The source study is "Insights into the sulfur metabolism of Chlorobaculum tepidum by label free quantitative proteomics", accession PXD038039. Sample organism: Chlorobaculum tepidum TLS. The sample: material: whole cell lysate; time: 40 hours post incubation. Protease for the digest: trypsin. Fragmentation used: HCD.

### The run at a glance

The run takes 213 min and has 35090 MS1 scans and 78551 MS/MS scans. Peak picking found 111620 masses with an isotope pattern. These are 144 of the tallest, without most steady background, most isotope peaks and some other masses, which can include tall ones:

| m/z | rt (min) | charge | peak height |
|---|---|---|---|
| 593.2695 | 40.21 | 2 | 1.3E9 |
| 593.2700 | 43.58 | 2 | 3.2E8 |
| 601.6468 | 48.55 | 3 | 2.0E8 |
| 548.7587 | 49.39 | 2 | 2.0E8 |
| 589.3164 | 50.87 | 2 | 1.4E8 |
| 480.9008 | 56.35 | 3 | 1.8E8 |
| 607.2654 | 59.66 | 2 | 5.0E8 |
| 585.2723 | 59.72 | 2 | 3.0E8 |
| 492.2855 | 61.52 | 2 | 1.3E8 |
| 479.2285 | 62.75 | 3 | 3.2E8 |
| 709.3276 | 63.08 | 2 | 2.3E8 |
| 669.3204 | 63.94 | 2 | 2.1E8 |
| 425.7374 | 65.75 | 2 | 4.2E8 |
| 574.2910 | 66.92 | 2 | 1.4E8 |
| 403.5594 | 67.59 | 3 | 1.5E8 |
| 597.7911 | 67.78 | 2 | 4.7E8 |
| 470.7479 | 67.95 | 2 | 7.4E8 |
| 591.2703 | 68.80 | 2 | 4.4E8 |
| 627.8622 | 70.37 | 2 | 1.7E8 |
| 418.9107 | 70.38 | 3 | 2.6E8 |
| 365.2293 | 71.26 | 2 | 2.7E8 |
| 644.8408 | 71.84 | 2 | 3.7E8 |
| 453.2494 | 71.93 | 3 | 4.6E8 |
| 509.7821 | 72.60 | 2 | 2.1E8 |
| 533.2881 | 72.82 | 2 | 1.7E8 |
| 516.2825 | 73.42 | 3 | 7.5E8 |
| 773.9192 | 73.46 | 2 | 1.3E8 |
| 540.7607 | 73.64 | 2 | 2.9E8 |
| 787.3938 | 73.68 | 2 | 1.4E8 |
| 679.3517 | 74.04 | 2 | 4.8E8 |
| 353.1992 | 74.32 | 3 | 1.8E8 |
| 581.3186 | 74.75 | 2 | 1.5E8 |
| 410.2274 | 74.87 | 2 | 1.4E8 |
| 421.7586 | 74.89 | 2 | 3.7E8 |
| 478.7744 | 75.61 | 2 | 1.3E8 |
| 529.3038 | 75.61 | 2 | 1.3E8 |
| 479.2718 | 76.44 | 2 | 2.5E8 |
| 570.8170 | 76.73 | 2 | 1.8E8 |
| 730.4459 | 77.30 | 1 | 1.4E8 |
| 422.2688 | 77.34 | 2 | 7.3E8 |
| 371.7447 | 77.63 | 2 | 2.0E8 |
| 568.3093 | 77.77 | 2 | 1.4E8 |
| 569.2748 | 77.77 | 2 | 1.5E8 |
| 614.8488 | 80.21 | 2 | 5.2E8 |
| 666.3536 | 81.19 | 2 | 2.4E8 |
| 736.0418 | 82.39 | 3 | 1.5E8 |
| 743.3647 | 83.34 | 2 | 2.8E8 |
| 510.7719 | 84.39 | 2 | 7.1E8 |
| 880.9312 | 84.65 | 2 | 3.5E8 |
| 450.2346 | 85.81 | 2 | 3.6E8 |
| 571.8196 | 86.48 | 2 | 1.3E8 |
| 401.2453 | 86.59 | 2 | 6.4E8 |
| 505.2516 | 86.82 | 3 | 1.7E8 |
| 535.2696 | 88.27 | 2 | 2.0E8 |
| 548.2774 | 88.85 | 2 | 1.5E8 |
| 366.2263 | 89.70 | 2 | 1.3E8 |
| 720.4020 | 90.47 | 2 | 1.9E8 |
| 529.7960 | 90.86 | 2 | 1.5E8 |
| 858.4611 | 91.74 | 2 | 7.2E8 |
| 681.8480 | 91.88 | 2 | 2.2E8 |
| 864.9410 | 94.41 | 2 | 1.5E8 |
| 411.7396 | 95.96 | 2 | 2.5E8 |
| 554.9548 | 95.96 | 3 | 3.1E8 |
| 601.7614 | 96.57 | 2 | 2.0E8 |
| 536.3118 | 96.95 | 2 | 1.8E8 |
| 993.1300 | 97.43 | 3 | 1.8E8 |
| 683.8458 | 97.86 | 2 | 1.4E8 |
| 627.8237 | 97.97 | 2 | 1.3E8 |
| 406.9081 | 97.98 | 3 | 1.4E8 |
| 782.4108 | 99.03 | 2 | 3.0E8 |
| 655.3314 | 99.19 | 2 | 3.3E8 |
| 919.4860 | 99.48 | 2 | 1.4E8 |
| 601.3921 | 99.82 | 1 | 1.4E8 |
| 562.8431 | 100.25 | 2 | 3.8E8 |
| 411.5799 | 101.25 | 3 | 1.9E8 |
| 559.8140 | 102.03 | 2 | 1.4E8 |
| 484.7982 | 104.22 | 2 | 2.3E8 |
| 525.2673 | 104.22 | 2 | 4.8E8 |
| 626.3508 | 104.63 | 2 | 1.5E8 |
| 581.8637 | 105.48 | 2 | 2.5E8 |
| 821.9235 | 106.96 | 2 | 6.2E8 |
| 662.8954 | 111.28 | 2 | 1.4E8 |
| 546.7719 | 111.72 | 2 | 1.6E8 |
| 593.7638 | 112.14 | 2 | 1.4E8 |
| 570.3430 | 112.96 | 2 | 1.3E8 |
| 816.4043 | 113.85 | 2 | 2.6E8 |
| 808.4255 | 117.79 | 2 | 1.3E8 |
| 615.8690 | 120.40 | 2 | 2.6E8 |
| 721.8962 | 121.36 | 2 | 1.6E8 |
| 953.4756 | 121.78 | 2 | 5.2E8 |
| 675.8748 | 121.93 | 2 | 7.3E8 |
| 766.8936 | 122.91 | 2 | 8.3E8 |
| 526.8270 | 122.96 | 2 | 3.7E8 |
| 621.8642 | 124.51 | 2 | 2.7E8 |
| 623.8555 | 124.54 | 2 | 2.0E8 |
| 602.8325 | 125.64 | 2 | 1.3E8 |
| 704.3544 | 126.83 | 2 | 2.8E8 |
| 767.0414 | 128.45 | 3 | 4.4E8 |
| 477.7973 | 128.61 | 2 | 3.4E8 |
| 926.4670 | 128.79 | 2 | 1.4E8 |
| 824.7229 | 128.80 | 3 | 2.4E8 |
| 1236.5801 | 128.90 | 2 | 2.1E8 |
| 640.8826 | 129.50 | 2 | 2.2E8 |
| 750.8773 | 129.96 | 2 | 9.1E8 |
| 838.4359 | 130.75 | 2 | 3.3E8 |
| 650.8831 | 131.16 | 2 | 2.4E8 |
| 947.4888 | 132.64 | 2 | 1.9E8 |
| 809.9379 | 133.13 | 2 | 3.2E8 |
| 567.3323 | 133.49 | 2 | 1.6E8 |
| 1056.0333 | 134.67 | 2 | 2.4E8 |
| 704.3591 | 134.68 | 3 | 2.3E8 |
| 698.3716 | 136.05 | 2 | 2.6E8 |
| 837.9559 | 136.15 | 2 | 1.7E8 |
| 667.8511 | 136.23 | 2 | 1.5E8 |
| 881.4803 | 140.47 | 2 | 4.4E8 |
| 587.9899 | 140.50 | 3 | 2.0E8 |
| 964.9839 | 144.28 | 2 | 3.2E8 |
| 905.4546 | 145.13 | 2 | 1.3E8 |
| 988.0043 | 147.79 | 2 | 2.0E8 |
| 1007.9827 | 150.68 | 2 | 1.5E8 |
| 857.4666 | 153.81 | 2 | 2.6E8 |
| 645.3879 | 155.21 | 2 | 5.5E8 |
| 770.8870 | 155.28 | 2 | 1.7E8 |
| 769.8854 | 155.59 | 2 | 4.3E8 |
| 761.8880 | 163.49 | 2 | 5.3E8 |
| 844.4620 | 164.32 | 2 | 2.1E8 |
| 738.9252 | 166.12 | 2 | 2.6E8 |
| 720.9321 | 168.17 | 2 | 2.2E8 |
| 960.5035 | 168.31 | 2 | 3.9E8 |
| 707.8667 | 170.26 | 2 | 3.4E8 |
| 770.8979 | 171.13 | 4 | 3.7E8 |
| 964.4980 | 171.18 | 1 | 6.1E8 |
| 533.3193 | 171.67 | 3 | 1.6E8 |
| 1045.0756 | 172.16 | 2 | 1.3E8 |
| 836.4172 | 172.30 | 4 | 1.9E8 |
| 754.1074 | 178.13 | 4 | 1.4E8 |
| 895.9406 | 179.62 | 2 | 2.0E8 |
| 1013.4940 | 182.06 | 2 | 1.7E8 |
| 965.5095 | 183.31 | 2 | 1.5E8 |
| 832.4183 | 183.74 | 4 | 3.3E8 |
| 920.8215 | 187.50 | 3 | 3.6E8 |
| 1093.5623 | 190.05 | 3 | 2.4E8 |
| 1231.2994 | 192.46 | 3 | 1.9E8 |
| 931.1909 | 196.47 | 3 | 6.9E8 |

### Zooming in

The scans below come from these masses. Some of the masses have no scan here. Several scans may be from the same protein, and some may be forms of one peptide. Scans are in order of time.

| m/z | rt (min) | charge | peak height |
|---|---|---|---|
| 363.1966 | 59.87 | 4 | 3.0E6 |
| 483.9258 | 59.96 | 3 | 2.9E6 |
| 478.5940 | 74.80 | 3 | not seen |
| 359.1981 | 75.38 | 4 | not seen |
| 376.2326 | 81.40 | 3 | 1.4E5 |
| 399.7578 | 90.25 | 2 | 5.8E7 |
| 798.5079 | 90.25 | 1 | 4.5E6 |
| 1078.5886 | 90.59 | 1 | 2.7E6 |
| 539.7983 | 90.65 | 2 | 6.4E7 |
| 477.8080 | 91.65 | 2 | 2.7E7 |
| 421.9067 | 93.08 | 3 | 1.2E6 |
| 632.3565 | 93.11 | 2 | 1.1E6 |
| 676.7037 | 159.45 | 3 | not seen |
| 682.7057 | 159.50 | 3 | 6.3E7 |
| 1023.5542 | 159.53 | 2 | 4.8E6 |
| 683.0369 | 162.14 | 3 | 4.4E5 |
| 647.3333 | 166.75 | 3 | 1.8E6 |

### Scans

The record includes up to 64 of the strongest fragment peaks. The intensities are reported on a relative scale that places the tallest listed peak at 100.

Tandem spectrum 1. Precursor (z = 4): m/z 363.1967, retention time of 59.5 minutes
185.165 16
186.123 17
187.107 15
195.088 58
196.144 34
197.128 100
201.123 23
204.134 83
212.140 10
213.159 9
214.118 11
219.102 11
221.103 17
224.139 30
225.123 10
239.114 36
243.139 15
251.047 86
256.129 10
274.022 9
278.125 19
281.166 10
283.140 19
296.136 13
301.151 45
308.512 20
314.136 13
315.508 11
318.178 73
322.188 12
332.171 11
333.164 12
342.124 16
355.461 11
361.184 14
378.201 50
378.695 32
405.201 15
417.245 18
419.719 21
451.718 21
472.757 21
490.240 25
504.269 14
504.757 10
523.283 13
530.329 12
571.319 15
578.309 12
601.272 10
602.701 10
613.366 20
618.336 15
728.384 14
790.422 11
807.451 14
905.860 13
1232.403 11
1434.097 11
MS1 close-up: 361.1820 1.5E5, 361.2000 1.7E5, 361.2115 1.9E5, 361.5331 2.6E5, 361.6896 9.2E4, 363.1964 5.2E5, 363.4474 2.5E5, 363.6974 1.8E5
Peak labels:
m/z 204.134: y2
m/z 318.178: y3
m/z 417.245: y4
m/z 530.329: y5
m/z 504.757: y9^2+
m/z 378.201: b10^3+
m/z 186.123: y2-18
m/z 187.107: y2-17
m/z 301.151: y3-17
m/z 613.366: y6-64
m/z 807.451: y8-64
m/z 472.757: y9-64^2+
m/z 224.139: b2-18
m/z 225.123: b2-17
m/z 618.336: b6-18
m/z 378.695: b7-17^2+
m/z 451.718: b8-18^2+
m/z 278.125: int THG-18
m/z 296.136: int THG
m/z 342.124: int GHM[Oxidation]
Sequence: QLVTHGHM[Oxidation]LVNGK [high]

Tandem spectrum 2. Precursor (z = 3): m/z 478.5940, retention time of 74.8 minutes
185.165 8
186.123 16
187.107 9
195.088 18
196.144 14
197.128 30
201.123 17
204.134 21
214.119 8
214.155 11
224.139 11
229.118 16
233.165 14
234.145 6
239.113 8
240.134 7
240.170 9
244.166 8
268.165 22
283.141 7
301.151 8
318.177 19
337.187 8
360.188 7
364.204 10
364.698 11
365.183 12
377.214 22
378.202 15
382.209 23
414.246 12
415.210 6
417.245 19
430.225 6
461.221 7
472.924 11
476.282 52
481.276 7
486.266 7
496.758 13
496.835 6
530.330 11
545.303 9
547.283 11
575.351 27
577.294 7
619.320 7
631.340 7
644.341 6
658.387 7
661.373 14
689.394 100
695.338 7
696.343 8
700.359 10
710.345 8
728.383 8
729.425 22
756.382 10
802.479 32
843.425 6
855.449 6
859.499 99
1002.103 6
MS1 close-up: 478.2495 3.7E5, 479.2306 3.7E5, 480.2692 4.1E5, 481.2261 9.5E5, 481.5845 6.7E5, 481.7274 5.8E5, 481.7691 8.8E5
Against scan 1, this peptide measures about 16.00 Da lighter. Shared peaks include scan 1's y2, y3, y4 and y5. Moved by the same mass, divided by the ion's charge: scan 1's y9^2+ to 496.758.
Peak labels:
m/z 204.134: y2
m/z 318.177: y3
m/z 417.245: y4
m/z 530.330: y5
m/z 661.373: y6
m/z 855.449: y8
m/z 496.758: y9^2+
m/z 547.283: y10^2+
m/z 644.341: b12^2+
m/z 186.123: y2-18
m/z 187.107: y2-17
m/z 301.151: y3-17
m/z 224.139: b2-18
m/z 619.320: b6-17
m/z 756.382: b7-17
m/z 378.202: b7-18^2+
m/z 214.155: a2
Sequence: QLVTHGHMLVNGK [very high]

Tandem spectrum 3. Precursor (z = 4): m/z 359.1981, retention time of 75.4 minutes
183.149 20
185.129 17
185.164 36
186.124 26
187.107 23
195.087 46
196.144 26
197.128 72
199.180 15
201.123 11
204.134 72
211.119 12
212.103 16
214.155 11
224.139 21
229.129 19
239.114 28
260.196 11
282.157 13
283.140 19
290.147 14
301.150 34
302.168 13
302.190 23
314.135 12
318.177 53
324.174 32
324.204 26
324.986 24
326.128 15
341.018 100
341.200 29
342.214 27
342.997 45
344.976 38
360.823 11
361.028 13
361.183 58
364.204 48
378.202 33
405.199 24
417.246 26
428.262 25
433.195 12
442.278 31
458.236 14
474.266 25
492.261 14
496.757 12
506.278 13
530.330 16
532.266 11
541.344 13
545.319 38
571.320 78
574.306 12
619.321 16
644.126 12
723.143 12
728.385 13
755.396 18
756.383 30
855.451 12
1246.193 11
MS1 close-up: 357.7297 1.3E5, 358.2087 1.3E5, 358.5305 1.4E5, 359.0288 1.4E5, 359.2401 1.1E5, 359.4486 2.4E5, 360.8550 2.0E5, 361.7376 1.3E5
The same neutral mass as scan 2, at another charge. Recurring here: that scan's y2, y3, y4, y5, y8 and y9^2+.
Peak labels:
m/z 204.134: y2
m/z 318.177: y3
m/z 417.246: y4
m/z 530.330: y5
m/z 855.451: y8
m/z 496.757: y9^2+
m/z 186.124: y2-18
m/z 187.107: y2-17
m/z 301.150: y3-17
m/z 224.139: b2-18
m/z 619.321: b6-17
m/z 755.396: b7-18
m/z 756.383: b7-17
m/z 378.202: b7-18^2+
m/z 214.155: a2
m/z 326.128: int GHM
m/z 433.195: int THGH
Sequence: QLVTHGHMLVNGK [very high]

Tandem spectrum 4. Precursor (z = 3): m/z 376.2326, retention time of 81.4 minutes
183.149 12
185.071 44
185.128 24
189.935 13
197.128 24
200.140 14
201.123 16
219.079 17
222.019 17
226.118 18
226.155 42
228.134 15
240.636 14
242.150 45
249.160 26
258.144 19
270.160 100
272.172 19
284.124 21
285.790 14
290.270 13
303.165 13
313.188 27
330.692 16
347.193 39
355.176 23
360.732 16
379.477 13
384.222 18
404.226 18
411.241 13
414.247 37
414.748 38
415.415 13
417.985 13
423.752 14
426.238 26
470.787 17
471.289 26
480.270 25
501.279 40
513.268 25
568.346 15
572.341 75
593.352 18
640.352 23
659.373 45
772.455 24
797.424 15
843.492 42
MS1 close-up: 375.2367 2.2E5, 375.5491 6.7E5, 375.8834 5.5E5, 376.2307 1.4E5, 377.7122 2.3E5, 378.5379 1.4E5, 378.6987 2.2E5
Peak labels:
m/z 347.193: y3
m/z 572.341: y5
m/z 659.373: y6
m/z 772.455: y7
m/z 843.492: y8
m/z 258.144: y2-18
Sequence: LGIALSPKAEK [very high]

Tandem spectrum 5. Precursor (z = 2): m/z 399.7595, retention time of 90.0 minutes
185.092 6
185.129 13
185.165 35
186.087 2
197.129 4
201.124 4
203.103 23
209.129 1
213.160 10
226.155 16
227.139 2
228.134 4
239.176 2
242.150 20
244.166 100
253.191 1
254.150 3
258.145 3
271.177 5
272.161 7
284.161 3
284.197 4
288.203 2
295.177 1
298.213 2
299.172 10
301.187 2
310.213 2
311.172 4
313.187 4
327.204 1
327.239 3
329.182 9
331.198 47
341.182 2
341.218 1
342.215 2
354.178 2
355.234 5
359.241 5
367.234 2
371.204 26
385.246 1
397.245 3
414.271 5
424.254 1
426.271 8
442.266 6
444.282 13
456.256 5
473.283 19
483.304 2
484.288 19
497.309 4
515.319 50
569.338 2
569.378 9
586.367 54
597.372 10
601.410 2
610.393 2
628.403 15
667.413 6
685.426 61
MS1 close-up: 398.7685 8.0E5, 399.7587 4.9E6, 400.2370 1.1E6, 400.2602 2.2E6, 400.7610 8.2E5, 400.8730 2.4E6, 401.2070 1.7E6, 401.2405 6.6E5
Against scan 4, this peptide measures about 328.17 Da lighter. Shifted by that mass: scan 4's y5 to 244.166 (y2 here), y6 to 331.198 (y3 here), y7 to 444.282 (y4 here), y8 to 515.319 (y5 here).
Peak labels:
m/z 244.166: y2
m/z 331.198: y3
m/z 444.282: y4
m/z 515.319: y5
m/z 628.403: y6
m/z 685.426: y7
m/z 284.197: b3
m/z 355.234: b4
m/z 226.155: y2-18
m/z 227.139: y2-17
m/z 313.187: y3-18
m/z 426.271: y4-18
m/z 497.309: y5-18
m/z 610.393: y6-18
m/z 667.413: y7-18
m/z 327.239: a4
m/z 185.092: int SP
m/z 185.129: int IA
m/z 201.124: int LS
m/z 242.150: int GIA
m/z 254.150: int ALS-18
m/z 272.161: int ALS
m/z 298.213: int IAL
m/z 385.246: int IALS
Sequence: LGIALSPK [very high]

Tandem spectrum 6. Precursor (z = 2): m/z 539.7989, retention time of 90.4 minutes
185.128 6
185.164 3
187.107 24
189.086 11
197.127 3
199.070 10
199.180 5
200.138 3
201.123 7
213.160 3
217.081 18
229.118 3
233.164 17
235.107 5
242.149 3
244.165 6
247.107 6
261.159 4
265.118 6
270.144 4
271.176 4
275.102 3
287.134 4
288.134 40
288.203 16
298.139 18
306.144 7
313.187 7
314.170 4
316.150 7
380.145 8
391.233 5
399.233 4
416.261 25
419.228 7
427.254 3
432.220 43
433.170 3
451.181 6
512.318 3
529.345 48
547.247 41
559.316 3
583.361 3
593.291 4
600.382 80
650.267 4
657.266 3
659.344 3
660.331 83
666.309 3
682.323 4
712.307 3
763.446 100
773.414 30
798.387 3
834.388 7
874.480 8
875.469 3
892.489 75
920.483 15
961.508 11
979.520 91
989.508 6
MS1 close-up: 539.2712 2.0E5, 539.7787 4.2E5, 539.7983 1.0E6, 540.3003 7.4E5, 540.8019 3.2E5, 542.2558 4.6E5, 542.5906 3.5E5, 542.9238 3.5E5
Peak labels:
m/z 288.203: y2
m/z 416.261: y3
m/z 529.345: y4
m/z 600.382: y5
m/z 763.446: y6
m/z 892.489: y7
m/z 979.520: y8
m/z 187.107: b2
m/z 316.150: b3
m/z 271.176: y2-17
m/z 399.233: y3-17
m/z 512.318: y4-17
m/z 583.361: y5-17
m/z 874.480: y7-18
m/z 875.469: y7-17
m/z 961.508: y8-18
m/z 298.139: b3-18
m/z 185.128: int AL
m/z 189.086: int SE-28
m/z 199.070: int SE-18
m/z 217.081: int SE
m/z 235.107: int YA
m/z 242.149: int LQ
m/z 313.187: int ALQ
m/z 380.145: int SEY
m/z 451.181: int SEYA
Sequence: VSEYALQLR [very high]

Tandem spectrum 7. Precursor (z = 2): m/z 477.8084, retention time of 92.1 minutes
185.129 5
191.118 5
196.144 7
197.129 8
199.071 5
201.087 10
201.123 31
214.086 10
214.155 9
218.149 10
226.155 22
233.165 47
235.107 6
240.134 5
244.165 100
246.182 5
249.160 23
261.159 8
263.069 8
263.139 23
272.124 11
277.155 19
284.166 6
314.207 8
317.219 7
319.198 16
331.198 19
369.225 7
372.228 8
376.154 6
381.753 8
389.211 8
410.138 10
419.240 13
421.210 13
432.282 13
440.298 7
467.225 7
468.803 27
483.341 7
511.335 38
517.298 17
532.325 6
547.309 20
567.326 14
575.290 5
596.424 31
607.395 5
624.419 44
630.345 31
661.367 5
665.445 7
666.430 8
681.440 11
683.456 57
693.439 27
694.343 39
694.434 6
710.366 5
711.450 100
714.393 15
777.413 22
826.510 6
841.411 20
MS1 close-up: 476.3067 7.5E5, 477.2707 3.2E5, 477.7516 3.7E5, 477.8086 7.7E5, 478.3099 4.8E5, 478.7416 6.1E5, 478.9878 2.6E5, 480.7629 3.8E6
Relative to scan 5, the neutral mass is about 156.10 Da heavier. Recurring here: that scan's y2 and y3. Shifted by that mass: that scan's b3 to 440.298 (b4 here), b4 to 511.335 (b5 here).
Peak labels:
m/z 244.165: y2
m/z 331.198: y3
m/z 440.298: b4
m/z 511.335: b5
m/z 624.419: b6
m/z 711.450: b7
m/z 226.155: y2-18
m/z 249.160: y5-18^2+
m/z 607.395: b6-17
m/z 693.439: b7-18
m/z 483.341: a5
m/z 596.424: a6
m/z 683.456: a7
m/z 468.803: precursor-18^2+
Sequence: RLGIALSPK [very high]
Apparently also in the isolation window: LFM[Oxidation]DITAK, charge 2, m/z 477.75; its peaks: y2 218.149, b2 261.159, y3 319.198, y4 432.282, y5 547.309, y6 694.343, y7 841.411

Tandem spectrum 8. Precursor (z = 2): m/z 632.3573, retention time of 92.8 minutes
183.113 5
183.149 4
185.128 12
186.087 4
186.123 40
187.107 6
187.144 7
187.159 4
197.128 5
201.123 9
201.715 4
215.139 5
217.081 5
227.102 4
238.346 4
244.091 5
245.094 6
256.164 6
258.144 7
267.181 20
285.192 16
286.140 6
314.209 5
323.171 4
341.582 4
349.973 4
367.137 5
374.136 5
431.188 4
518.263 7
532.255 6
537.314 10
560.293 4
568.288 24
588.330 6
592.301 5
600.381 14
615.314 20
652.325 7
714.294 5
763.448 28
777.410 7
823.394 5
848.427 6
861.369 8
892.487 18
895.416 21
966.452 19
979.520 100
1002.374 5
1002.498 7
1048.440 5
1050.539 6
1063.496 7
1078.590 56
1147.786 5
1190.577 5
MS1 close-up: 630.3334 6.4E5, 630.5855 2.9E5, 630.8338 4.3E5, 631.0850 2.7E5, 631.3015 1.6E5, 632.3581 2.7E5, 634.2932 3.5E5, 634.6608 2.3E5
Relative to scan 6, this peptide measures about 185.12 Da heavier. The peaks in common include scan 6's y5, y6, y7 and y8.
Peak labels:
m/z 600.381: y5
m/z 763.448: y6
m/z 892.487: y7
m/z 979.520: y8
m/z 1078.590: y9
m/z 186.123: b2
m/z 285.192: b3
m/z 267.181: b3-18
m/z 185.128: int AL
m/z 187.107: int VS
m/z 217.081: int SE
Sequence: GKVSEYALQLR [very high]

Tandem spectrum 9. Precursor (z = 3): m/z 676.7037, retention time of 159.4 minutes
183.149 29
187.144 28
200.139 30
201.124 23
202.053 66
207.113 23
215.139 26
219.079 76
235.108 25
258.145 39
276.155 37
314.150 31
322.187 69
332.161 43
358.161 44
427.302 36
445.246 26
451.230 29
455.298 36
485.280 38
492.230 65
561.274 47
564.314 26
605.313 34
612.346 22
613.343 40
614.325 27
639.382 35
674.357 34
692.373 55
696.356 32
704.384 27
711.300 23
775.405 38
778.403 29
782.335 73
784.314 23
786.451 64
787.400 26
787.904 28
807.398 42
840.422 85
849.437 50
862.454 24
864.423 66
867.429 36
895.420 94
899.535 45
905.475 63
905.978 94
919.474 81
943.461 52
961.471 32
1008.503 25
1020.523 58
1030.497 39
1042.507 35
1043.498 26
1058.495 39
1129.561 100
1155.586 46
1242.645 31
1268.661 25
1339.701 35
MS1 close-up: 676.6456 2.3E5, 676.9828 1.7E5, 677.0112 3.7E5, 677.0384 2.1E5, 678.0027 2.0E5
Peak labels:
m/z 322.187: y2
m/z 451.230: y3
m/z 564.314: y4
m/z 692.373: y5
m/z 807.398: y6
m/z 864.423: y7
m/z 961.471: y8
m/z 1030.497: y9
m/z 1129.561: y10
m/z 1242.645: y11
m/z 787.400: y14^2+
m/z 455.298: b4
m/z 639.382: b6
m/z 786.451: b7
m/z 899.535: b8
m/z 674.357: y5-18
m/z 943.461: y8-18
m/z 778.403: y14-18^2+
m/z 427.302: a4
m/z 314.150: int PSF-18
m/z 332.161: int PSF
m/z 445.246: int IPSF
m/z 787.904: y14^2+ 13C
Sequence: KVNIPSFLVS[Dehydrated]PGDQIEFR [high]

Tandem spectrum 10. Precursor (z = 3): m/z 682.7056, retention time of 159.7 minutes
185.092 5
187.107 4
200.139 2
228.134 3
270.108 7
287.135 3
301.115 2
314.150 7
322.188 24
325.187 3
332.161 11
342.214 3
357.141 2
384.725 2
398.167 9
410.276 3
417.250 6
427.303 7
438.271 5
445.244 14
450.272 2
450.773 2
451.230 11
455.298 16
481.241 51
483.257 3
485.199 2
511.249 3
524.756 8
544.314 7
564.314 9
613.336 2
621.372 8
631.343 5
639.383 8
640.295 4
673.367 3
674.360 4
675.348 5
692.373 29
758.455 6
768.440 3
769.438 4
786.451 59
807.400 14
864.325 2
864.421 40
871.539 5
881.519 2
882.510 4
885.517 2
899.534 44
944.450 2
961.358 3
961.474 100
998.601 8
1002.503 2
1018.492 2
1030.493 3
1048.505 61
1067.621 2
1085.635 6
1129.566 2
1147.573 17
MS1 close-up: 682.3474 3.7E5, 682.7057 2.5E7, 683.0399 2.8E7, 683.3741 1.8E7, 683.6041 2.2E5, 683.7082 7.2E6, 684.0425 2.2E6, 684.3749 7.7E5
Compared with scan 9, the neutral mass is about 18.01 Da heavier. The peaks in common include scan 9's b8, y2, y3, y4, y5, y6, y7 and y8. Shifted by that mass: that scan's y9 to 1048.505, y10 to 1147.573.
Peak labels:
m/z 322.188: y2
m/z 451.230: y3
m/z 564.314: y4
m/z 692.373: y5
m/z 807.400: y6
m/z 864.421: y7
m/z 961.474: y8
m/z 481.241: y8^2+
m/z 1048.505: y9
m/z 524.756: y9^2+
m/z 1147.573: y10
m/z 342.214: b3
m/z 455.298: b4
m/z 639.383: b6
m/z 786.451: b7
m/z 899.534: b8
m/z 450.272: b8^2+
m/z 998.601: b9
m/z 1085.635: b10
m/z 674.360: y5-18
m/z 675.348: y5-17
m/z 944.450: y8-17
m/z 1030.493: y9-18
m/z 1129.566: y10-18
m/z 325.187: b3-17
m/z 438.271: b4-17
m/z 621.372: b6-18
m/z 768.440: b7-18
m/z 384.725: b7-18^2+
m/z 881.519: b8-18
m/z 882.510: b8-17
m/z 1067.621: b10-18
m/z 427.303: a4
m/z 758.455: a7
m/z 871.539: a8
m/z 185.092: int PS
m/z 187.107: int VS
m/z 200.139: int NI-28
m/z 228.134: int NI
m/z 270.108: int PGD
m/z 301.115: int GDQ
m/z 314.150: int PSF-18
m/z 332.161: int PSF
m/z 357.141: int SPGD
m/z 398.167: int PGDQ
m/z 445.244: int IPSF
m/z 511.249: int PGDQI
m/z 544.314: int PSFLV
m/z 631.343: int PSFLVS
m/z 640.295: int PGDQIE
m/z 450.773: b8^2+ 13C
Sequence: KVNIPSFLVSPGDQIEFR [very high]

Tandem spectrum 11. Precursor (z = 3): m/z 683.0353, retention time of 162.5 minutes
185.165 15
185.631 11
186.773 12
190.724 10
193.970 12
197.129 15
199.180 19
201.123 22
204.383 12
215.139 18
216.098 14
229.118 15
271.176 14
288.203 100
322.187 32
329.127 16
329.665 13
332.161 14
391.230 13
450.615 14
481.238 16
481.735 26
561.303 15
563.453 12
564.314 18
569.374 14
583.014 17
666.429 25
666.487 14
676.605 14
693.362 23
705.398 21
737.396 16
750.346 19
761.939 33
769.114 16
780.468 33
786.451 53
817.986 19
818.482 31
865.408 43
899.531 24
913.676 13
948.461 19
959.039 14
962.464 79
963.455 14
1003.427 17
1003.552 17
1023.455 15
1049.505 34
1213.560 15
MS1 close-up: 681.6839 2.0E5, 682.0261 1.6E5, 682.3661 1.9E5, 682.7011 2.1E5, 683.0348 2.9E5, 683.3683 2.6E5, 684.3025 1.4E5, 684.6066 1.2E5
Against scan 10, this peptide measures about 0.99 Da heavier. The peaks in common include that scan's b7, b8, y2 and y4. Moved by the same mass, divided by the ion's charge: that scan's y5 to 693.362, y7 to 865.408, y8 to 962.464, y8^2+ to 481.735, y9 to 1049.505.
Peak labels:
m/z 322.187: y2
m/z 564.314: y4
m/z 693.362: y5
m/z 865.408: y7
m/z 962.464: y8
m/z 481.735: y8^2+
m/z 1049.505: y9
m/z 786.451: b7
m/z 899.531: b8
m/z 332.161: int PSF
Sequence: KVNIPSFLVSPGDQ[Deamidated]IEFR [high]

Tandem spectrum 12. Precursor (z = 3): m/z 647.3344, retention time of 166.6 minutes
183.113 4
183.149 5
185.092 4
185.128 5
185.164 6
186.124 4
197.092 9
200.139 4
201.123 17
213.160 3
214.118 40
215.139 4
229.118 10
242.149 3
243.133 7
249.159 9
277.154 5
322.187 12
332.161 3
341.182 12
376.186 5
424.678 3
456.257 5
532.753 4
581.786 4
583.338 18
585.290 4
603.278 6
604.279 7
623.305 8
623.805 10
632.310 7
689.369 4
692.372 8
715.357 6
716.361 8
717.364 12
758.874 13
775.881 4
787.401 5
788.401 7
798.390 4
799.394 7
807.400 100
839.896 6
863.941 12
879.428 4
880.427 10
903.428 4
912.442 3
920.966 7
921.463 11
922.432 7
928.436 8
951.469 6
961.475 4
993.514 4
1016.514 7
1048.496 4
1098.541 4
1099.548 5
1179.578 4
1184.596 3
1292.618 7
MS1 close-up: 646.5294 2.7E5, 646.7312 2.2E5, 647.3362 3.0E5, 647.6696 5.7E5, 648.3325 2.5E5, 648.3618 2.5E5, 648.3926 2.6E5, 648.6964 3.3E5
Peak labels: none made
Sequence: no confident match

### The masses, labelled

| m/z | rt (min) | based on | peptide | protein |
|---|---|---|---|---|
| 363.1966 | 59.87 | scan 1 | QLVTHGHM[Oxidation]LVNGK | rpsD |
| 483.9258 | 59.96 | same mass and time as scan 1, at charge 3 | QLVTHGHM[Oxidation]LVNGK | rpsD |
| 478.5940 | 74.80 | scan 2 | QLVTHGHMLVNGK | rpsD |
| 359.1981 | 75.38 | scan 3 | QLVTHGHMLVNGK | rpsD |
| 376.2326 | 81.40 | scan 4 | LGIALSPKAEK | rpsD |
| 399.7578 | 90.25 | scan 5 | LGIALSPK | rpsD |
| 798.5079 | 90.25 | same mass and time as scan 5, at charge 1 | LGIALSPK | rpsD |
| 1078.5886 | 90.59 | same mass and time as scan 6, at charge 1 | VSEYALQLR | rpsD |
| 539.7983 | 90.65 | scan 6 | VSEYALQLR | rpsD |
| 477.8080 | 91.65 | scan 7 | RLGIALSPK | rpsD |
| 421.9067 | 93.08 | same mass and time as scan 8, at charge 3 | GKVSEYALQLR | rpsD |
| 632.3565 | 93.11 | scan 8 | GKVSEYALQLR | rpsD |
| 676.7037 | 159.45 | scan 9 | KVNIPSFLVS[Dehydrated]PGDQIEFR | rpsD |
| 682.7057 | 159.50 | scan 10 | KVNIPSFLVSPGDQIEFR | rpsD |
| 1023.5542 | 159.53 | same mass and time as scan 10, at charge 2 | KVNIPSFLVSPGDQIEFR | rpsD |
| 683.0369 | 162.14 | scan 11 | KVNIPSFLVSPGDQ[Deamidated]IEFR | rpsD |
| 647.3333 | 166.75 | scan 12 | unknown | - |

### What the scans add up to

- Scans 1, 2, 3, 4, 5, 6, 7, 8, 9, 10 and 11: 7 peptides of Small ribosomal subunit protein uS4 (rpsD, P59129). These scans cover residues 14-25, 43-53 and 113-143 of its 203 residues.